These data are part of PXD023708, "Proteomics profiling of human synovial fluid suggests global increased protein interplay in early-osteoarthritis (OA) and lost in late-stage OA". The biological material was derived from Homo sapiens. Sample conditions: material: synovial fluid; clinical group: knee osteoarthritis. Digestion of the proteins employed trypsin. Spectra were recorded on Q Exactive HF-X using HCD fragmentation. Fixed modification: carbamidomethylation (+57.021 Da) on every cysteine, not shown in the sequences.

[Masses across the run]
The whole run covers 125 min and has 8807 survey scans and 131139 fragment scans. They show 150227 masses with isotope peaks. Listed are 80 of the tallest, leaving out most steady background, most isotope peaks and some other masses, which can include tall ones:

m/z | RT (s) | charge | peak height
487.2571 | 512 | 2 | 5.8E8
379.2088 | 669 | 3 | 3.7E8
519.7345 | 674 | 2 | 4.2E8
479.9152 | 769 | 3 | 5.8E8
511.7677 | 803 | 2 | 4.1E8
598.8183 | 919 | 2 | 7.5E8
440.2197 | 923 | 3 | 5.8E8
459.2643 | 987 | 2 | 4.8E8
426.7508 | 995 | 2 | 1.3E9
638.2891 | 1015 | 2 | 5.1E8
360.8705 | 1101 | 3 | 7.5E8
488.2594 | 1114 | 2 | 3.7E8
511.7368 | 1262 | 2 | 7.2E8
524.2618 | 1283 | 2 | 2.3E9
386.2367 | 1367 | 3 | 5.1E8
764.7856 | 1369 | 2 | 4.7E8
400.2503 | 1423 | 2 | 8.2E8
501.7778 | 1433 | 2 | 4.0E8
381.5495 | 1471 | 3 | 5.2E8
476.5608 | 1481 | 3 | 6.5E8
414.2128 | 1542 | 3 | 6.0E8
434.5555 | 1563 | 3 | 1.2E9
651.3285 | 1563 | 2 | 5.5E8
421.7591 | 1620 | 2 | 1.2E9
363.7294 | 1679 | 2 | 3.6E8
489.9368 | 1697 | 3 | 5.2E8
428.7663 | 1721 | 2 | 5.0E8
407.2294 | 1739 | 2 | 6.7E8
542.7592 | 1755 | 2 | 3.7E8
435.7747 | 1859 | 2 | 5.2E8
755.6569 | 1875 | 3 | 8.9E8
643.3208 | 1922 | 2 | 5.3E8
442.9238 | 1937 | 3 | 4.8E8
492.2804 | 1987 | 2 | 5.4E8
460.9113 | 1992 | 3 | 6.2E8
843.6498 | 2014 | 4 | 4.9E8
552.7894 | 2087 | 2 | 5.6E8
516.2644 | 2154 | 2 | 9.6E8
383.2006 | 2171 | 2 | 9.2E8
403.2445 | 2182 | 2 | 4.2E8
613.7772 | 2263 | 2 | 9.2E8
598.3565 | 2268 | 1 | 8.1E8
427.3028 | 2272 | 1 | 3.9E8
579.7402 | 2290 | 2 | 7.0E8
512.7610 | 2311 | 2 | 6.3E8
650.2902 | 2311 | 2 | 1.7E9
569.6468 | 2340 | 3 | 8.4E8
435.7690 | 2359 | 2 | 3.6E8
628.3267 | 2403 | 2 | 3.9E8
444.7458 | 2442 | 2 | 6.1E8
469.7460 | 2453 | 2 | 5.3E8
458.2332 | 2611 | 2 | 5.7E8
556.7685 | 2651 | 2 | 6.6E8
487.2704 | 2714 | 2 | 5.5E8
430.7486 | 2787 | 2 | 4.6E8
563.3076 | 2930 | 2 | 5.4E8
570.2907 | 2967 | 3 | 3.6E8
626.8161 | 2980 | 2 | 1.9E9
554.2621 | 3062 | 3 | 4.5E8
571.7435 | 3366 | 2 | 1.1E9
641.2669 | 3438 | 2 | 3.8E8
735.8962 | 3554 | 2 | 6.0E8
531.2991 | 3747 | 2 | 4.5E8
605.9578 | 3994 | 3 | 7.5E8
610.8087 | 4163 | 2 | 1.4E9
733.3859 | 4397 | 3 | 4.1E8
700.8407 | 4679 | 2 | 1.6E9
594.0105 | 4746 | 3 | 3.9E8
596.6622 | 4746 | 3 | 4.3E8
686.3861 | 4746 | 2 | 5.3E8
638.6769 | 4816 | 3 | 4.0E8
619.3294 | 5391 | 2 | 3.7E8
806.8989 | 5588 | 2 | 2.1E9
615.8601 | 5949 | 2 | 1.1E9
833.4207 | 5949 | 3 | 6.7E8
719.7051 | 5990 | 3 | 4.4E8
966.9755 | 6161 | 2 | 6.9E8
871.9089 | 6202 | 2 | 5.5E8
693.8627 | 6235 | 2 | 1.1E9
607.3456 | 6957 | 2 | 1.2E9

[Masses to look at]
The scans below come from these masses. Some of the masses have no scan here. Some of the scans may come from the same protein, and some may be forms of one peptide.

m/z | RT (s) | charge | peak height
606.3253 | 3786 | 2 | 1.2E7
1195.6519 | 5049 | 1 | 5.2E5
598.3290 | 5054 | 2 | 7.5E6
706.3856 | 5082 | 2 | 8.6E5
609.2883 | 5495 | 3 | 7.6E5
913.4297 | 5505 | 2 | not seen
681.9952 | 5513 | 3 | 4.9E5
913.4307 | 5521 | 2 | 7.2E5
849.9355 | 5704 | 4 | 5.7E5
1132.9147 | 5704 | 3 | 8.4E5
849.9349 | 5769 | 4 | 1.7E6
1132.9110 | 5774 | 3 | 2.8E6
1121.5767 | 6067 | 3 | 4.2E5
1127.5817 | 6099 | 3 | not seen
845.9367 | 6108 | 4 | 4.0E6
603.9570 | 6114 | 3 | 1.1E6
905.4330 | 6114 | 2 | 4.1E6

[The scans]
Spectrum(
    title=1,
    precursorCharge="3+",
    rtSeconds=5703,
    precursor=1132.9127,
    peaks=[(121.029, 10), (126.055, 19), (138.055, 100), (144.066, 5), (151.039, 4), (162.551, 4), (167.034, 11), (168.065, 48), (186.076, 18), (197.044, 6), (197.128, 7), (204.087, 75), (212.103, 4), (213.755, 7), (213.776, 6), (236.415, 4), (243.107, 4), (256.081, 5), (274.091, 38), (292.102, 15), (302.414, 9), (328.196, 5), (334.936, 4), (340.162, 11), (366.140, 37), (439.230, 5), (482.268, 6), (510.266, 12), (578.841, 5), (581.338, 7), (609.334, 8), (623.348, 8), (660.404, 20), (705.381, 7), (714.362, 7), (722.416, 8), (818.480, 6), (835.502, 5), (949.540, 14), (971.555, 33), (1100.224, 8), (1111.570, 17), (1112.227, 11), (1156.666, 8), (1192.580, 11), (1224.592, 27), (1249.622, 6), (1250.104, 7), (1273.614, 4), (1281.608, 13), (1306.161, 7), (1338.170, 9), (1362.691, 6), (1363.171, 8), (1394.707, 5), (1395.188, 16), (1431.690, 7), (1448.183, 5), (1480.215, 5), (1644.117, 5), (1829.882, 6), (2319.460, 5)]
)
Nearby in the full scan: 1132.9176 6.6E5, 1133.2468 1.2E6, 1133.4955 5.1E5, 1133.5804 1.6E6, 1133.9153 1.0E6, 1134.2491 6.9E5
Potential peptides: {"VPNQGIIINPM[+15.9949]LSDETNICN[+0.9840]GKPVDGLTTLR": "80%", "VPNQGIIINPM[+15.9949]LSDETN[+0.9840]ICNGKPVDGLTTLR": "10%"}
Same sequence; the site is what is uncertain.
Peak annotations for the leading candidate: y6 at 660.404, y9 at 971.555, y11 at 1156.666, y11^2 at 578.841, y22^2 at 1224.592, y23^2 at 1281.608, y24^2 at 1338.170, y25^2 at 1394.707, b2 at 197.128, b4 at 439.230, b6 at 609.334, b7 at 722.416, b8 at 835.502, b9 at 949.540, y24-CH4SO^2 at 1306.161, y25-CH4SO^2 at 1362.691, b7-NH3 at 705.381, b8-NH3 at 818.480, a6 at 581.338, precursor-CH4SO^3 at 1111.570, internal PNQ at 340.162, internal PNQGI at 510.266, internal PNQGII at 623.348

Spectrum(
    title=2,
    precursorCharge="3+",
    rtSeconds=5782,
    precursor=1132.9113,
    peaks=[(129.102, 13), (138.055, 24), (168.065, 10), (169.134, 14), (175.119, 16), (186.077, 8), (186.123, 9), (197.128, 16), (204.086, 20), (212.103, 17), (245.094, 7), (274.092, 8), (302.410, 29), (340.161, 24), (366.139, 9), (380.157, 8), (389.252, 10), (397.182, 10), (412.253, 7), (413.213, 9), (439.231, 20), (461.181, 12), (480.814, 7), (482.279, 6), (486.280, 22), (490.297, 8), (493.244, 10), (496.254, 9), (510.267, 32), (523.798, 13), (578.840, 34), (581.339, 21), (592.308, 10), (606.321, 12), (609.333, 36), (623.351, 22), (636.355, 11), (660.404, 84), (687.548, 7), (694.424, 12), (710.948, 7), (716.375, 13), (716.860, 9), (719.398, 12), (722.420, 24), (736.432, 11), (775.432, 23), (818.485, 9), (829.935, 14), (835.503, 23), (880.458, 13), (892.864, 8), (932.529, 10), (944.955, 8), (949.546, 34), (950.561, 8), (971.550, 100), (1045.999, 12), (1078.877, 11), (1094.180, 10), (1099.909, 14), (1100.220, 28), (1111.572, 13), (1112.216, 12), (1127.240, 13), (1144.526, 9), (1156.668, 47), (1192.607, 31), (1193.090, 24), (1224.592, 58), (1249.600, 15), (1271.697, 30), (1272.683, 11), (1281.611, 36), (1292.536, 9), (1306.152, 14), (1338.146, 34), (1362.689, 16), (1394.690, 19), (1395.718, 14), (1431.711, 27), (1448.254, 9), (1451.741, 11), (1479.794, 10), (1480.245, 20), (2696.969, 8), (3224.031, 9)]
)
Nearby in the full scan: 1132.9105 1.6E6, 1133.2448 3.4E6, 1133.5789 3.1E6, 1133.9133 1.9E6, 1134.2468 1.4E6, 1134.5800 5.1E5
Potential peptides: {"VPNQGIIINPM[+15.9949]LSDETNICN[+0.9840]GKPVDGLTTLR": "95%", "VPNQGIIINP[+15.9949]MLSDETNICN[+0.9840]GKPVDGLTTLR": "5%"}
Same sequence; the site is what is uncertain.
Peak annotations for the leading candidate: y1 at 175.119, y3 at 389.252, y4 at 490.297, y6 at 660.404, y7 at 775.432, y9 at 971.550, y9^2 at 486.280, y11 at 1156.668, y11^2 at 578.840, y12 at 1271.697, y12^2 at 636.355, y13 at 1431.711, y13^2 at 716.375, y15^2 at 829.935, y16^2 at 880.458, y19^2 at 1045.999, y22^2 at 1224.592, y23^2 at 1281.611, y24^2 at 1338.146, y25^2 at 1394.690, b2 at 197.128, b4 at 439.231, b5 at 496.254, b6 at 609.333, b7 at 722.420, b8 at 835.503, b9 at 949.546, y3-H2O^2 at 186.123, y24-CH4SO^2 at 1306.152, y25-CH4SO^2 at 1362.689, b6-NH3 at 592.308, b8-NH3 at 818.485, b9-NH3 at 932.529, a2 at 169.134, a6 at 581.339, a7 at 694.424, precursor-CH4SO^3 at 1111.572, precursor-NH3^3 at 1127.240, internal PN at 212.103, internal PM[+15.9949] at 245.094, internal PNQ at 340.161, internal PNQG at 397.182, internal QGII at 412.253, internal NQGI at 413.213, internal CN[+0.9840]GK at 461.181, internal PNQGI at 510.267, internal PNQGII at 623.351

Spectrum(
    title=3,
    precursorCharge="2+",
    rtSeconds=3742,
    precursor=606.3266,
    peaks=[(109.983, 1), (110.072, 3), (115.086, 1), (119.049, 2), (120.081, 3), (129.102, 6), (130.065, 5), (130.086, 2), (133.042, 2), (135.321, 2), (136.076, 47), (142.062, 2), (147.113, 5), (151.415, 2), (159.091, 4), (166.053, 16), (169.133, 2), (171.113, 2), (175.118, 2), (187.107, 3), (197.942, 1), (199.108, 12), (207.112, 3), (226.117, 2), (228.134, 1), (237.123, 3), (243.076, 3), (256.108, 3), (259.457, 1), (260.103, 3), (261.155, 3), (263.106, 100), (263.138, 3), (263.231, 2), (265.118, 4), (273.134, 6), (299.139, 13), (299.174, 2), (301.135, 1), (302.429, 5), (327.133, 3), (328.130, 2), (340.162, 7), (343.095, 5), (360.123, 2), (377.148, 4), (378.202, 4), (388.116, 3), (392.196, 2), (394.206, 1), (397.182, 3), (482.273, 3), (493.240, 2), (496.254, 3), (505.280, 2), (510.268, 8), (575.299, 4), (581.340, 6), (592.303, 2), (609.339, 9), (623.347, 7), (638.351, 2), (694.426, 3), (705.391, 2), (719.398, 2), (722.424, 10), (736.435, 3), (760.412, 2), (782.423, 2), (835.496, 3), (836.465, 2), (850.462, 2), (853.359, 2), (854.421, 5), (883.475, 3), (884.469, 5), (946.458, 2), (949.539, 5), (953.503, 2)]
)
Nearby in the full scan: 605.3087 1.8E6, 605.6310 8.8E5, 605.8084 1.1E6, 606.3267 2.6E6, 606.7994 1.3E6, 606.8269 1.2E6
Compared with scan 2, this peptide measures about 2185.07 Da lighter. Recurring here: scan 2's b5, b6, b7, b8 and b9.
Potential peptides: {"VPNQGIIINPM[+15.9949]": "98%"}
Peak annotations: y1 at 166.053, y2 at 263.106, y3 at 377.148, b5 at 496.254, b6 at 609.339, b7 at 722.424, b8 at 835.496, b9 at 949.539, y2-CH4SO at 199.108, y3-NH3 at 360.123, y8-NH3 at 884.469, b6-NH3 at 592.303, b7-NH3 at 705.391, a2 at 169.133, a6 at 581.340, a7 at 694.426, internal QGI at 299.174, internal PNQ at 340.162, internal PNQG at 397.182, internal PNQGI at 510.268, internal PNQGII at 623.347

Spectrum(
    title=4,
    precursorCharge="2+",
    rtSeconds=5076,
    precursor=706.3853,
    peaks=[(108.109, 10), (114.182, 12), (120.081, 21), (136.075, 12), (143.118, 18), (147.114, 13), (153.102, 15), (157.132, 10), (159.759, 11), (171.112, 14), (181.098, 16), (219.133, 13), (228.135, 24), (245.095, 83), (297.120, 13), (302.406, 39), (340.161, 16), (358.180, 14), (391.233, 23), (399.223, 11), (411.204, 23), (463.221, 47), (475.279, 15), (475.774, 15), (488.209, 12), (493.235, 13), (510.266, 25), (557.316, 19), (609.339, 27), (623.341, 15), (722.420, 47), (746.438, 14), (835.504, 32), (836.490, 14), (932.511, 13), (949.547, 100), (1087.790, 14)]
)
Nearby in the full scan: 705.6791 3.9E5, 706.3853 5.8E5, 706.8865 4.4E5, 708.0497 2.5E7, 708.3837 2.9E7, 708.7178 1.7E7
Compared with scan 3, the neutral mass is about 200.12 Da heavier. The peaks in common include that scan's b6, b7, b8 and b9. Moved by the same mass: that scan's y2 to 463.221 (y4 here).
Potential peptides: {"VPNQGIIINPM[+15.9949]LS": "85%", "something else": "15%"}
Peak annotations: y2 at 219.133, y4 at 463.221, b6 at 609.339, b7 at 722.420, b8 at 835.504, b9 at 949.547, y4-CH4SO at 399.223, b9-NH3 at 932.511, internal PNQ at 340.161, internal PM[+15.9949]L at 358.180, internal PNQGI at 510.266

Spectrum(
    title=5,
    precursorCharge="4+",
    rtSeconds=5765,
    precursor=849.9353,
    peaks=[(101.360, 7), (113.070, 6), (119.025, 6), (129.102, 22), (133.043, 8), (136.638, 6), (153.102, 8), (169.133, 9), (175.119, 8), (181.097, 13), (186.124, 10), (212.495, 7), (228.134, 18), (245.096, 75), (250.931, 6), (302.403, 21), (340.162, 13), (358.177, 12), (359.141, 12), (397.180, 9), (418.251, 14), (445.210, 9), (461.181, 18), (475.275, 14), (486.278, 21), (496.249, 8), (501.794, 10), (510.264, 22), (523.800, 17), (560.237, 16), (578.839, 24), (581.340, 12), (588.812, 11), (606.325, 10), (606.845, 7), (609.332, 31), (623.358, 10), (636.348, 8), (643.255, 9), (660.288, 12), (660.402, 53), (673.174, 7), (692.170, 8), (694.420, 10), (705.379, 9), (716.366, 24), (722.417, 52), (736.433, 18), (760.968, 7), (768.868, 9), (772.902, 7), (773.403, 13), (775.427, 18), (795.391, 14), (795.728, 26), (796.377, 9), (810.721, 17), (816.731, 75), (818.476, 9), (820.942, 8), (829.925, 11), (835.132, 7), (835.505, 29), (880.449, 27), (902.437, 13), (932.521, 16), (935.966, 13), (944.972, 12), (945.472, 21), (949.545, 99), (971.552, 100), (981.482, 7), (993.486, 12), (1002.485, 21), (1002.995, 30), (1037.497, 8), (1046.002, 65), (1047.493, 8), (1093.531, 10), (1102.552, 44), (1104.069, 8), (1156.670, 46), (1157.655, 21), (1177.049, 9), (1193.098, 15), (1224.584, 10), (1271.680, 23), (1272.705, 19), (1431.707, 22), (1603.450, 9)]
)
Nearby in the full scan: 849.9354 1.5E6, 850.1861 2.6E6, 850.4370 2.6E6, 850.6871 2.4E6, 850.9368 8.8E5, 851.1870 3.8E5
Same neutral mass as scan 2, at another charge and at about the same time. Shared peaks include scan 2's y12, y12^2, y13, y13^2, y15^2, y16^2, y19^2 and y22^2.
Potential peptides: {"VPNQGIIINPM[+15.9949]LSDETNICN[+0.9840]GKPVDGLTTLR": "95%"}
Peak annotations: y1 at 175.119, y6 at 660.402, y7 at 775.427, y9 at 971.552, y9^2 at 486.278, y11 at 1156.670, y11^2 at 578.839, y12 at 1271.680, y12^2 at 636.348, y13 at 1431.707, y13^2 at 716.366, y14^2 at 772.902, y15^2 at 829.925, y16^2 at 880.449, y17^2 at 944.972, y18^2 at 1002.485, y19^2 at 1046.002, y20^2 at 1102.552, y22^2 at 1224.584, y22^3 at 816.731, b5 at 496.249, b6 at 609.332, b7 at 722.417, b8 at 835.505, b9 at 949.545, y3-H2O^2 at 186.124, y17-H2O^2 at 935.966, y18-H2O^2 at 993.486, y19-NH3^2 at 1037.497, y20-H2O^2 at 1093.531, b8-NH3 at 818.476, b9-NH3 at 932.521, a2 at 169.133, a6 at 581.340, a7 at 694.420, internal IN at 228.134, internal PM[+15.9949] at 245.096, internal PNQ at 340.162, internal PM[+15.9949]L at 358.177, internal PNQG at 397.180, internal PM[+15.9949]LS at 445.210, internal CN[+0.9840]GK at 461.181, internal PNQGI at 510.264, internal PM[+15.9949]LSD at 560.237, Imm-C(cam) at 133.043, y14^2 M+1 at 773.403, y17^2 M+1 at 945.472, y18^2 M+1 at 1002.995

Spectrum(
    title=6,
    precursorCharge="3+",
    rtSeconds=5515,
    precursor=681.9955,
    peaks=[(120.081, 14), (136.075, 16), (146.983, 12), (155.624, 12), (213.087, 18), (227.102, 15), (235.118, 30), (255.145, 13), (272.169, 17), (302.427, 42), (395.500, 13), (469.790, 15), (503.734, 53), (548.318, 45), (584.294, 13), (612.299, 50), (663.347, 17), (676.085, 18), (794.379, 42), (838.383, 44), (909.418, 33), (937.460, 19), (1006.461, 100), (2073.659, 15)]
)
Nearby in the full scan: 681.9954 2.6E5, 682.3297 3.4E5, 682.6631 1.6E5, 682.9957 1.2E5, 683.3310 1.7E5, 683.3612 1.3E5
Potential peptides: {"PHVFMPEVTPDMDYLPR": "99%"}
Peak annotations: y2 at 272.169, y4 at 548.318, y5 at 663.347, y6 at 794.379, y7 at 909.418, y8 at 1006.461, y8^2 at 503.734, b2 at 235.118, b5 at 612.299, b7 at 838.383, b8 at 937.460, y2-NH3 at 255.145, internal PD at 213.087, internal PE at 227.102, Imm-F at 120.081, Imm-Y at 136.075

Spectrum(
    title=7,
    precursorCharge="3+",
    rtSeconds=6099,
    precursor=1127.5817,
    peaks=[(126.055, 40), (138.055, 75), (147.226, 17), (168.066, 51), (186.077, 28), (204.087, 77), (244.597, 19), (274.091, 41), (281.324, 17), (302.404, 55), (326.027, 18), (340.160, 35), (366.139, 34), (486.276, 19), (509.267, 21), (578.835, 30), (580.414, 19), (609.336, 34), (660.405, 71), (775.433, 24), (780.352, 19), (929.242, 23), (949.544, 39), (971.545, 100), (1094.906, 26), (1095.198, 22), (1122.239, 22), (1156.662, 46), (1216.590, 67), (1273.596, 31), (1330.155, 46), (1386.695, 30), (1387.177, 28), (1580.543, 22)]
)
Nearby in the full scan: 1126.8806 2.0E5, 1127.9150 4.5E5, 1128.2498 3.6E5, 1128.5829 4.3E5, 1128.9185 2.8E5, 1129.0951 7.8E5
Relative to scan 2, the neutral mass is about 15.99 Da lighter. Recurring here: that scan's b6, b9, y6, y7, y9, y9^2, y11 and y11^2. Shifted by that mass, divided by the ion's charge: scan 2's y22^2 to 1216.590, y23^2 to 1273.596, y24^2 to 1330.155, y25^2 to 1386.695.
Potential peptides: {"VPNQGIIINPMLSDETNICN[+0.9840]GKPVDGLTTLR": "85%", "something else": "15%"}
Peak annotations: y6 at 660.405, y7 at 775.433, y9 at 971.545, y9^2 at 486.276, y11 at 1156.662, y11^2 at 578.835, y22^2 at 1216.590, y23^2 at 1273.596, y24^2 at 1330.155, y25^2 at 1386.695, b6 at 609.336, b9 at 949.544, internal PNQ at 340.160

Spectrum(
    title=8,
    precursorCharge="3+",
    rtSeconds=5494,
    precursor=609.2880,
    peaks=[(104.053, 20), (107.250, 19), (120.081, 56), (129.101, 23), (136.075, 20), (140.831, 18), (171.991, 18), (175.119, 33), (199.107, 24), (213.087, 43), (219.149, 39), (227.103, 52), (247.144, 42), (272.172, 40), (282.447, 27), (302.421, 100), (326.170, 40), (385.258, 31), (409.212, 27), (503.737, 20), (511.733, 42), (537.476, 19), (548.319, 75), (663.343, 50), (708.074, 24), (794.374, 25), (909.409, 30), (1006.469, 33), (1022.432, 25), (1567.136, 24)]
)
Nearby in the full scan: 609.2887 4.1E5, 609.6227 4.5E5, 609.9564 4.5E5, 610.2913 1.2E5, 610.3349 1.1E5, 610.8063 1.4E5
Relative to scan 6, the neutral mass is about 218.12 Da lighter. The peaks in common include that scan's y2, y4, y5, y7, y8 and y8^2.
Potential peptides: {"VFM[+15.9949]PEVTPDMDYLPR": "85%", "VFMP[+15.9949]EVTPDMDYLPR": "10%"}
Same sequence; the site is what is uncertain.
Peak annotations for the leading candidate: y1 at 175.119, y2 at 272.172, y3 at 385.258, y4 at 548.319, y5 at 663.343, y7 at 909.409, y8 at 1006.469, y8^2 at 503.737, b2 at 247.144, a2 at 219.149, internal TP at 199.107, internal PD at 213.087, internal PE at 227.103, internal PEV at 326.170, Imm-M at 104.053, Imm-F at 120.081, Imm-Y at 136.075

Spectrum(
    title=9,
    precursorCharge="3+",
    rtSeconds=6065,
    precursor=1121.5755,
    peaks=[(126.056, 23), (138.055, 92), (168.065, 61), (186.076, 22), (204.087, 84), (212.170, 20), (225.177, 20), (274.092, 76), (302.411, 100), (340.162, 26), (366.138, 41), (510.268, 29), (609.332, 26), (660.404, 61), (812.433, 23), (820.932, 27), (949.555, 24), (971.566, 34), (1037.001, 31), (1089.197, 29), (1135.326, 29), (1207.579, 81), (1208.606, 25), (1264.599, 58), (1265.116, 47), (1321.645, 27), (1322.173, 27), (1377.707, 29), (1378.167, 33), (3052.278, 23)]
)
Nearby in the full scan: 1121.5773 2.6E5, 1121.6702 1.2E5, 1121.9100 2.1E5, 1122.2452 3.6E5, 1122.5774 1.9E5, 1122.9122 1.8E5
Potential peptides: {"VPNQGIIINPMLSDETNICN[-17.0265]GKPVDGLTTLR": "20%", "VPNQGIIINPMLSDETN[-17.0265]ICNGKPVDGLTTLR": "20%", "something else": "60%"}
Same sequence; the site is what is uncertain.
Peak annotations for the leading candidate: y6 at 660.404, y9 at 971.566, y15^2 at 820.932, y19^2 at 1037.001, y22^2 at 1207.579, y23^2 at 1264.599, y25^2 at 1377.707, b6 at 609.332, b9 at 949.555, internal PNQ at 340.162, internal PNQGI at 510.268

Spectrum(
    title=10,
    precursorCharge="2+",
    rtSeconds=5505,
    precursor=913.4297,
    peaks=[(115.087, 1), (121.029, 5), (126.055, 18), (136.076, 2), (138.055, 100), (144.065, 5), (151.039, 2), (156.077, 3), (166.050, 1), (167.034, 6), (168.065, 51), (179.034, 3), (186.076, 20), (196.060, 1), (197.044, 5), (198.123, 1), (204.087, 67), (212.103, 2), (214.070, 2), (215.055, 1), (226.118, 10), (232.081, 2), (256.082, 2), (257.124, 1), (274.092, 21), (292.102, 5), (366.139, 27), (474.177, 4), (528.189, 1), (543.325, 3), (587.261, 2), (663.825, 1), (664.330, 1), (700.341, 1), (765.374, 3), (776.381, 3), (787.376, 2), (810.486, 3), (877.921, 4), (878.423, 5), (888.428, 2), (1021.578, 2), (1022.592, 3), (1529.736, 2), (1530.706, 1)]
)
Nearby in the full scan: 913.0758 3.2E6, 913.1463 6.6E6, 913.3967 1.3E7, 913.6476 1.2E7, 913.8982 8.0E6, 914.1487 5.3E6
Potential peptides: {"VFMPEVTPDM[+15.9949]DYLPR": "30%", "VFM[+15.9949]PEVTPDMDYLPR": "5%", "something else": "65%"}
Same sequence; the site is what is uncertain.
Peak annotations for the leading candidate: Imm-Y at 136.076

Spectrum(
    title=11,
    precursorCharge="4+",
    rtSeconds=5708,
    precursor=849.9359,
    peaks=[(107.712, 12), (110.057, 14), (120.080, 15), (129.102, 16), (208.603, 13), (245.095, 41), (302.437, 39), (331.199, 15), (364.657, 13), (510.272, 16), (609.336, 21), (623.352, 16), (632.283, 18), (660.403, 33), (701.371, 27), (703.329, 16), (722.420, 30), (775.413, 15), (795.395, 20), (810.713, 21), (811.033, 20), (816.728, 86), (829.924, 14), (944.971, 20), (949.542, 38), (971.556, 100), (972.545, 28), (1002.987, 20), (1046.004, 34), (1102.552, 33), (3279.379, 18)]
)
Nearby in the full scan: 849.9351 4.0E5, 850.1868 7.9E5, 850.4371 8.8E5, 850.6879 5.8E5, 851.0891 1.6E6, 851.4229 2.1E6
Same precursor as scan 5. Recurring here: scan 5's b9, y6, y9, y15^2, y17^2, y19^2, y20^2 and y22^3.
Potential peptides: {"VPNQGIIINPM[+15.9949]LSDETNICN[+0.9840]GKPVDGLTTLR": "70%", "VPNQGIIINPM[+15.9949]LSDETN[+0.9840]ICNGKPVDGLTTLR": "15%", "something else": "15%"}
Same sequence; the site is what is uncertain.
Peak annotations for the leading candidate: y6 at 660.403, y9 at 971.556, y15^2 at 829.924, y17^2 at 944.971, y19^2 at 1046.004, y20^2 at 1102.552, y22^3 at 816.728, b6 at 609.336, b7 at 722.420, b9 at 949.542, internal PM[+15.9949] at 245.095, internal PNQGII at 623.352

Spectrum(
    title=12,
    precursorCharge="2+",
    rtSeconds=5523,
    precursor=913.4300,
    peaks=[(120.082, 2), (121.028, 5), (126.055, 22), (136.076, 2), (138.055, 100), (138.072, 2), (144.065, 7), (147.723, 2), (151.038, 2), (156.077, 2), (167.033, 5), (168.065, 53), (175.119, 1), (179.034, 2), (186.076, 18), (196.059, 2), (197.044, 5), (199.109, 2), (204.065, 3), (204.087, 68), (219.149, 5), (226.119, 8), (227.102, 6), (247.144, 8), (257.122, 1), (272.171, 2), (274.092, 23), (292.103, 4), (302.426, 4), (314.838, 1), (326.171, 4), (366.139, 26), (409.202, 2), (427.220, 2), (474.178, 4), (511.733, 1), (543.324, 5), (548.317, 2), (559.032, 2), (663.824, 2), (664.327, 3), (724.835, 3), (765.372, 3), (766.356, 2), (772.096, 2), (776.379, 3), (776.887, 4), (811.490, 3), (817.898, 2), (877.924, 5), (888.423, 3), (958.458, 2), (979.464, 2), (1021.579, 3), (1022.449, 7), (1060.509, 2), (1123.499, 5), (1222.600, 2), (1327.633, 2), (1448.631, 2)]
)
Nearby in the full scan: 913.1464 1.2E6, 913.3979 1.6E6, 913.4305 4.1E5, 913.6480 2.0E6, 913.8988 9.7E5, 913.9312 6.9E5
Same neutral mass as scan 8, in a different charge state and at about the same time. A modification may sit on another residue here, which would move the fragments between the two sites. Recurring here: that scan's b2, y1, y2 and y4.
Potential peptides: {"VFMPEVTPDM[+15.9949]DYLPR": "75%", "something else": "25%"}
Peak annotations: y1 at 175.119, y2 at 272.171, y4 at 548.317, y8 at 1022.449, y8^2 at 511.733, y9 at 1123.499, y12^2 at 724.835, b2 at 247.144, y8-CH4SO at 958.458, a2 at 219.149, Imm-F at 120.082, Imm-Y at 136.076

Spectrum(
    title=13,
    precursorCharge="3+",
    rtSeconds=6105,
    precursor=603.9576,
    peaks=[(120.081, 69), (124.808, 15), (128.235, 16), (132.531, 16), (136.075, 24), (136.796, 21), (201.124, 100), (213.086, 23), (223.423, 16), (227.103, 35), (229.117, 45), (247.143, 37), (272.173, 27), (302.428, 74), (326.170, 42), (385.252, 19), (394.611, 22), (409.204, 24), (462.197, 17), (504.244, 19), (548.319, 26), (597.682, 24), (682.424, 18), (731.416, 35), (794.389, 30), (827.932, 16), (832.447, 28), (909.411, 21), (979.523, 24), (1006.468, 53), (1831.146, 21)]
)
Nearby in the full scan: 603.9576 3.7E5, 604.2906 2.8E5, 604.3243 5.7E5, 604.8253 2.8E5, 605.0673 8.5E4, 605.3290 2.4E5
Compared with scan 8, the neutral mass is about 15.99 Da lighter. The peaks in common include that scan's b2, y2, y3, y4, y7 and y8.
Potential peptides: {"VFMPEVTPDMDYLPR": "99%"}
Peak annotations: y2 at 272.173, y3 at 385.252, y4 at 548.319, y6 at 794.389, y7 at 909.411, y8 at 1006.468, b2 at 247.143, internal PEV at 326.170, Imm-F at 120.081, Imm-Y at 136.075

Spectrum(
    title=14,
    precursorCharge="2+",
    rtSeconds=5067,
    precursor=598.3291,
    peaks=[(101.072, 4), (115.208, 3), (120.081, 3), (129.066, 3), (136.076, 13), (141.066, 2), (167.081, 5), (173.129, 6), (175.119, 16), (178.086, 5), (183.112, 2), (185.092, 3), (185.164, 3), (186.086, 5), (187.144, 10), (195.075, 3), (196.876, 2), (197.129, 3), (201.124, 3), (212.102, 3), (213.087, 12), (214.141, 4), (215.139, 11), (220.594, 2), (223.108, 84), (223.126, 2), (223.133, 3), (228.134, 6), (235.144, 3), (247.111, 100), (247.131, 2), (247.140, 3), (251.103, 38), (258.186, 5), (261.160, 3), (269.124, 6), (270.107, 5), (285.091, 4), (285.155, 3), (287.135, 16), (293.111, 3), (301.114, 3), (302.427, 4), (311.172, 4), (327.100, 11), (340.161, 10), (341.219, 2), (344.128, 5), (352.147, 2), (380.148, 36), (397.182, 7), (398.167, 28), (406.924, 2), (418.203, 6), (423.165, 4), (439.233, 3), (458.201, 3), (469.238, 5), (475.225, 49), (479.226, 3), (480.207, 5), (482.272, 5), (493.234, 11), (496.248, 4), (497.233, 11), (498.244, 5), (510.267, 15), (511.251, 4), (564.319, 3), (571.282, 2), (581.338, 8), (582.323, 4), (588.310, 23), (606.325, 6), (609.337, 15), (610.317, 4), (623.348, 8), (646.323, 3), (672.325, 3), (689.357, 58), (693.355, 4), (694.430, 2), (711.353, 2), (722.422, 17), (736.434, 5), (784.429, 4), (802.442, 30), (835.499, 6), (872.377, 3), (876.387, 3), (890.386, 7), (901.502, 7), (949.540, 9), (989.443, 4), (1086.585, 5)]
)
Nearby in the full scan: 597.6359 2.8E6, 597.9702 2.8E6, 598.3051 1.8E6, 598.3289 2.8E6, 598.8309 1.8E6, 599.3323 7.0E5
Against scan 3, the neutral mass is about 15.99 Da lighter. Shared peaks include scan 3's b5, b6, b7, b8 and b9. Shifted by that mass: scan 3's y2 to 247.111.
Potential peptides: {"VPNQGIIINPM": "99%"}
Peak annotations: y2 at 247.111, b2 at 197.129, b3 at 311.172, b4 at 439.233, b5 at 496.248, b6 at 609.337, b7 at 722.422, b8 at 835.499, b9 at 949.540, y3-NH3 at 344.128, b5-NH3 at 479.226, a6 at 581.338, a7 at 694.430, Imm-Q at 101.072

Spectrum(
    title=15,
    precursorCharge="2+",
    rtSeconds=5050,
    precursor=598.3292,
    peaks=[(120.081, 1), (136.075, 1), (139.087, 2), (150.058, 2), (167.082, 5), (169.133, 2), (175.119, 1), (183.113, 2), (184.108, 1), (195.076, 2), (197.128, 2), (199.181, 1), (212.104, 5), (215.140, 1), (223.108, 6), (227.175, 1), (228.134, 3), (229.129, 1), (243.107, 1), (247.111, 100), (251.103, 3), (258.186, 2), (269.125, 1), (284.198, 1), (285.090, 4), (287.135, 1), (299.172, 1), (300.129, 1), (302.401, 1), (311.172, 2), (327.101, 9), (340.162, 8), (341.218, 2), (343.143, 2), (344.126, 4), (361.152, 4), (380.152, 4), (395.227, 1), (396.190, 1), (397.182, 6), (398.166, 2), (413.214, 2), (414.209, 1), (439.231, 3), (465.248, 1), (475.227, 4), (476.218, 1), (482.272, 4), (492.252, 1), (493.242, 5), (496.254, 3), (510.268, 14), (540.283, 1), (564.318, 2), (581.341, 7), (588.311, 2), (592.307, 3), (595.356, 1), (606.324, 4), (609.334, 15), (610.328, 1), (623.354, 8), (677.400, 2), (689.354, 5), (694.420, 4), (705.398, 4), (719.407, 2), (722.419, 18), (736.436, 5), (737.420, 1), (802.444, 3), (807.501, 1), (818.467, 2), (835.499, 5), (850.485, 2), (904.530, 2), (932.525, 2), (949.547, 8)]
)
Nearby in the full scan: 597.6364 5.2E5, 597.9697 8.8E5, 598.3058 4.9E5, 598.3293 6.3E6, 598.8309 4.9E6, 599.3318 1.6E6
The same precursor as scan 14 and at about the same time. The peaks in common include that scan's b3, b4, b5, b6, b7, b8, b9 and y2.
Potential peptides: {"VPNQGIIINPM": "99%"}
Peak annotations: y1 at 150.058, y2 at 247.111, y3 at 361.152, b2 at 197.128, b3 at 311.172, b4 at 439.231, b5 at 496.254, b6 at 609.334, b7 at 722.419, b8 at 835.499, b9 at 949.547, y3-H2O at 343.143, y3-NH3 at 344.126, b6-NH3 at 592.307, b7-NH3 at 705.398, b8-NH3 at 818.467, b9-NH3 at 932.525, a2 at 169.133, a6 at 581.341, a7 at 694.420, internal PN-CO at 184.108, internal II-CO at 199.181, internal PN at 212.104, internal II at 227.175, internal IN at 228.134, internal NQ at 243.107, internal GII at 284.198, internal QGI at 299.172, internal NQG at 300.129, internal PNQ at 340.162, internal IIN at 341.218, internal PNQG at 397.182, internal NQGI at 413.214, internal PNQGI at 510.268, internal PNQGII at 623.354

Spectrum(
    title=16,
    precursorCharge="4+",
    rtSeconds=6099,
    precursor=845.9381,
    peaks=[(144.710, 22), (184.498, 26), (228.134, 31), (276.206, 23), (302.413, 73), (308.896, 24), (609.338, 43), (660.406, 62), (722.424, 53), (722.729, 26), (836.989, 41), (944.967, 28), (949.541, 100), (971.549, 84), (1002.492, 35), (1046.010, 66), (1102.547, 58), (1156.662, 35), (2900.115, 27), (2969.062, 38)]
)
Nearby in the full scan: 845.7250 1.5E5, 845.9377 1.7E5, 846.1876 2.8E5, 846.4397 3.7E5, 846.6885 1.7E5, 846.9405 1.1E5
The same neutral mass as scan 7, in a different charge state and at about the same time. Shared peaks include that scan's b6, b9, y6, y9 and y11.
Potential peptides: {"VPNQGIIINPMLSDETNICN[+0.9840]GKPVDGLTTLR": "75%", "VPNQGIIINPMLSDETN[+0.9840]ICNGKPVDGLTTLR": "10%"}
Same sequence; the site is what is uncertain.
Peak annotations for the leading candidate: y6 at 660.406, y9 at 971.549, y11 at 1156.662, y17^2 at 944.967, y18^2 at 1002.492, y19^2 at 1046.010, y20^2 at 1102.547, b6 at 609.338, b7 at 722.424, b9 at 949.541, internal IN at 228.134

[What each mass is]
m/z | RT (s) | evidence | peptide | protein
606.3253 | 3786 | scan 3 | VPNQGIIINPM[+15.9949] | PRG4
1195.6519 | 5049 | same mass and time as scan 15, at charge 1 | VPNQGIIINPM | PRG4
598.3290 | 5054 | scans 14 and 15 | VPNQGIIINPM | PRG4
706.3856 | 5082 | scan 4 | VPNQGIIINPM[+15.9949]LS | PRG4
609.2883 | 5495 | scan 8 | VFM[+15.9949]PEVTPDMDYLPR (site uncertain) | PRG4
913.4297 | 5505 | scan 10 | VFMPEVTPDM[+15.9949]DYLPR (only a guess) | PRG4, if the peptide is right
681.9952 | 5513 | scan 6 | PHVFMPEVTPDMDYLPR | PRG4
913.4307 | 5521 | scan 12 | VFMPEVTPDM[+15.9949]DYLPR (uncertain) | PRG4, if the peptide is right
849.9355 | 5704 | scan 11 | VPNQGIIINPM[+15.9949]LSDETNICN[+0.9840]GKPVDGLTTLR (site uncertain) | PRG4
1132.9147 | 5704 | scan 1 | VPNQGIIINPM[+15.9949]LSDETNICN[+0.9840]GKPVDGLTTLR (site uncertain) | PRG4
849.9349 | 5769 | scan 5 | VPNQGIIINPM[+15.9949]LSDETNICN[+0.9840]GKPVDGLTTLR | PRG4
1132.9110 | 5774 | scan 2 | VPNQGIIINPM[+15.9949]LSDETNICN[+0.9840]GKPVDGLTTLR (site uncertain) | PRG4
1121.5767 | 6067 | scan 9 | VPNQGIIINPMLSDETNICN[-17.0265]GKPVDGLTTLR (only a guess) | PRG4, if the peptide is right
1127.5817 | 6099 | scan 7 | VPNQGIIINPMLSDETNICN[+0.9840]GKPVDGLTTLR | PRG4
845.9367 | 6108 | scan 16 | VPNQGIIINPMLSDETNICN[+0.9840]GKPVDGLTTLR (site uncertain) | PRG4
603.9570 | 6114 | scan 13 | VFMPEVTPDMDYLPR | PRG4
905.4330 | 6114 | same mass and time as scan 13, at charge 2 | VFMPEVTPDMDYLPR | PRG4

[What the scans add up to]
- Scans 1, 2, 3, 4, 5, 6, 7, 8, 11, 13, 14, 15 and 16: 5 peptides of Proteoglycan 4 (PRG4, Q92954). These scans cover residues 1111-1158 of its 1404 residues. Scans 9, 10 and 12 may belong here too.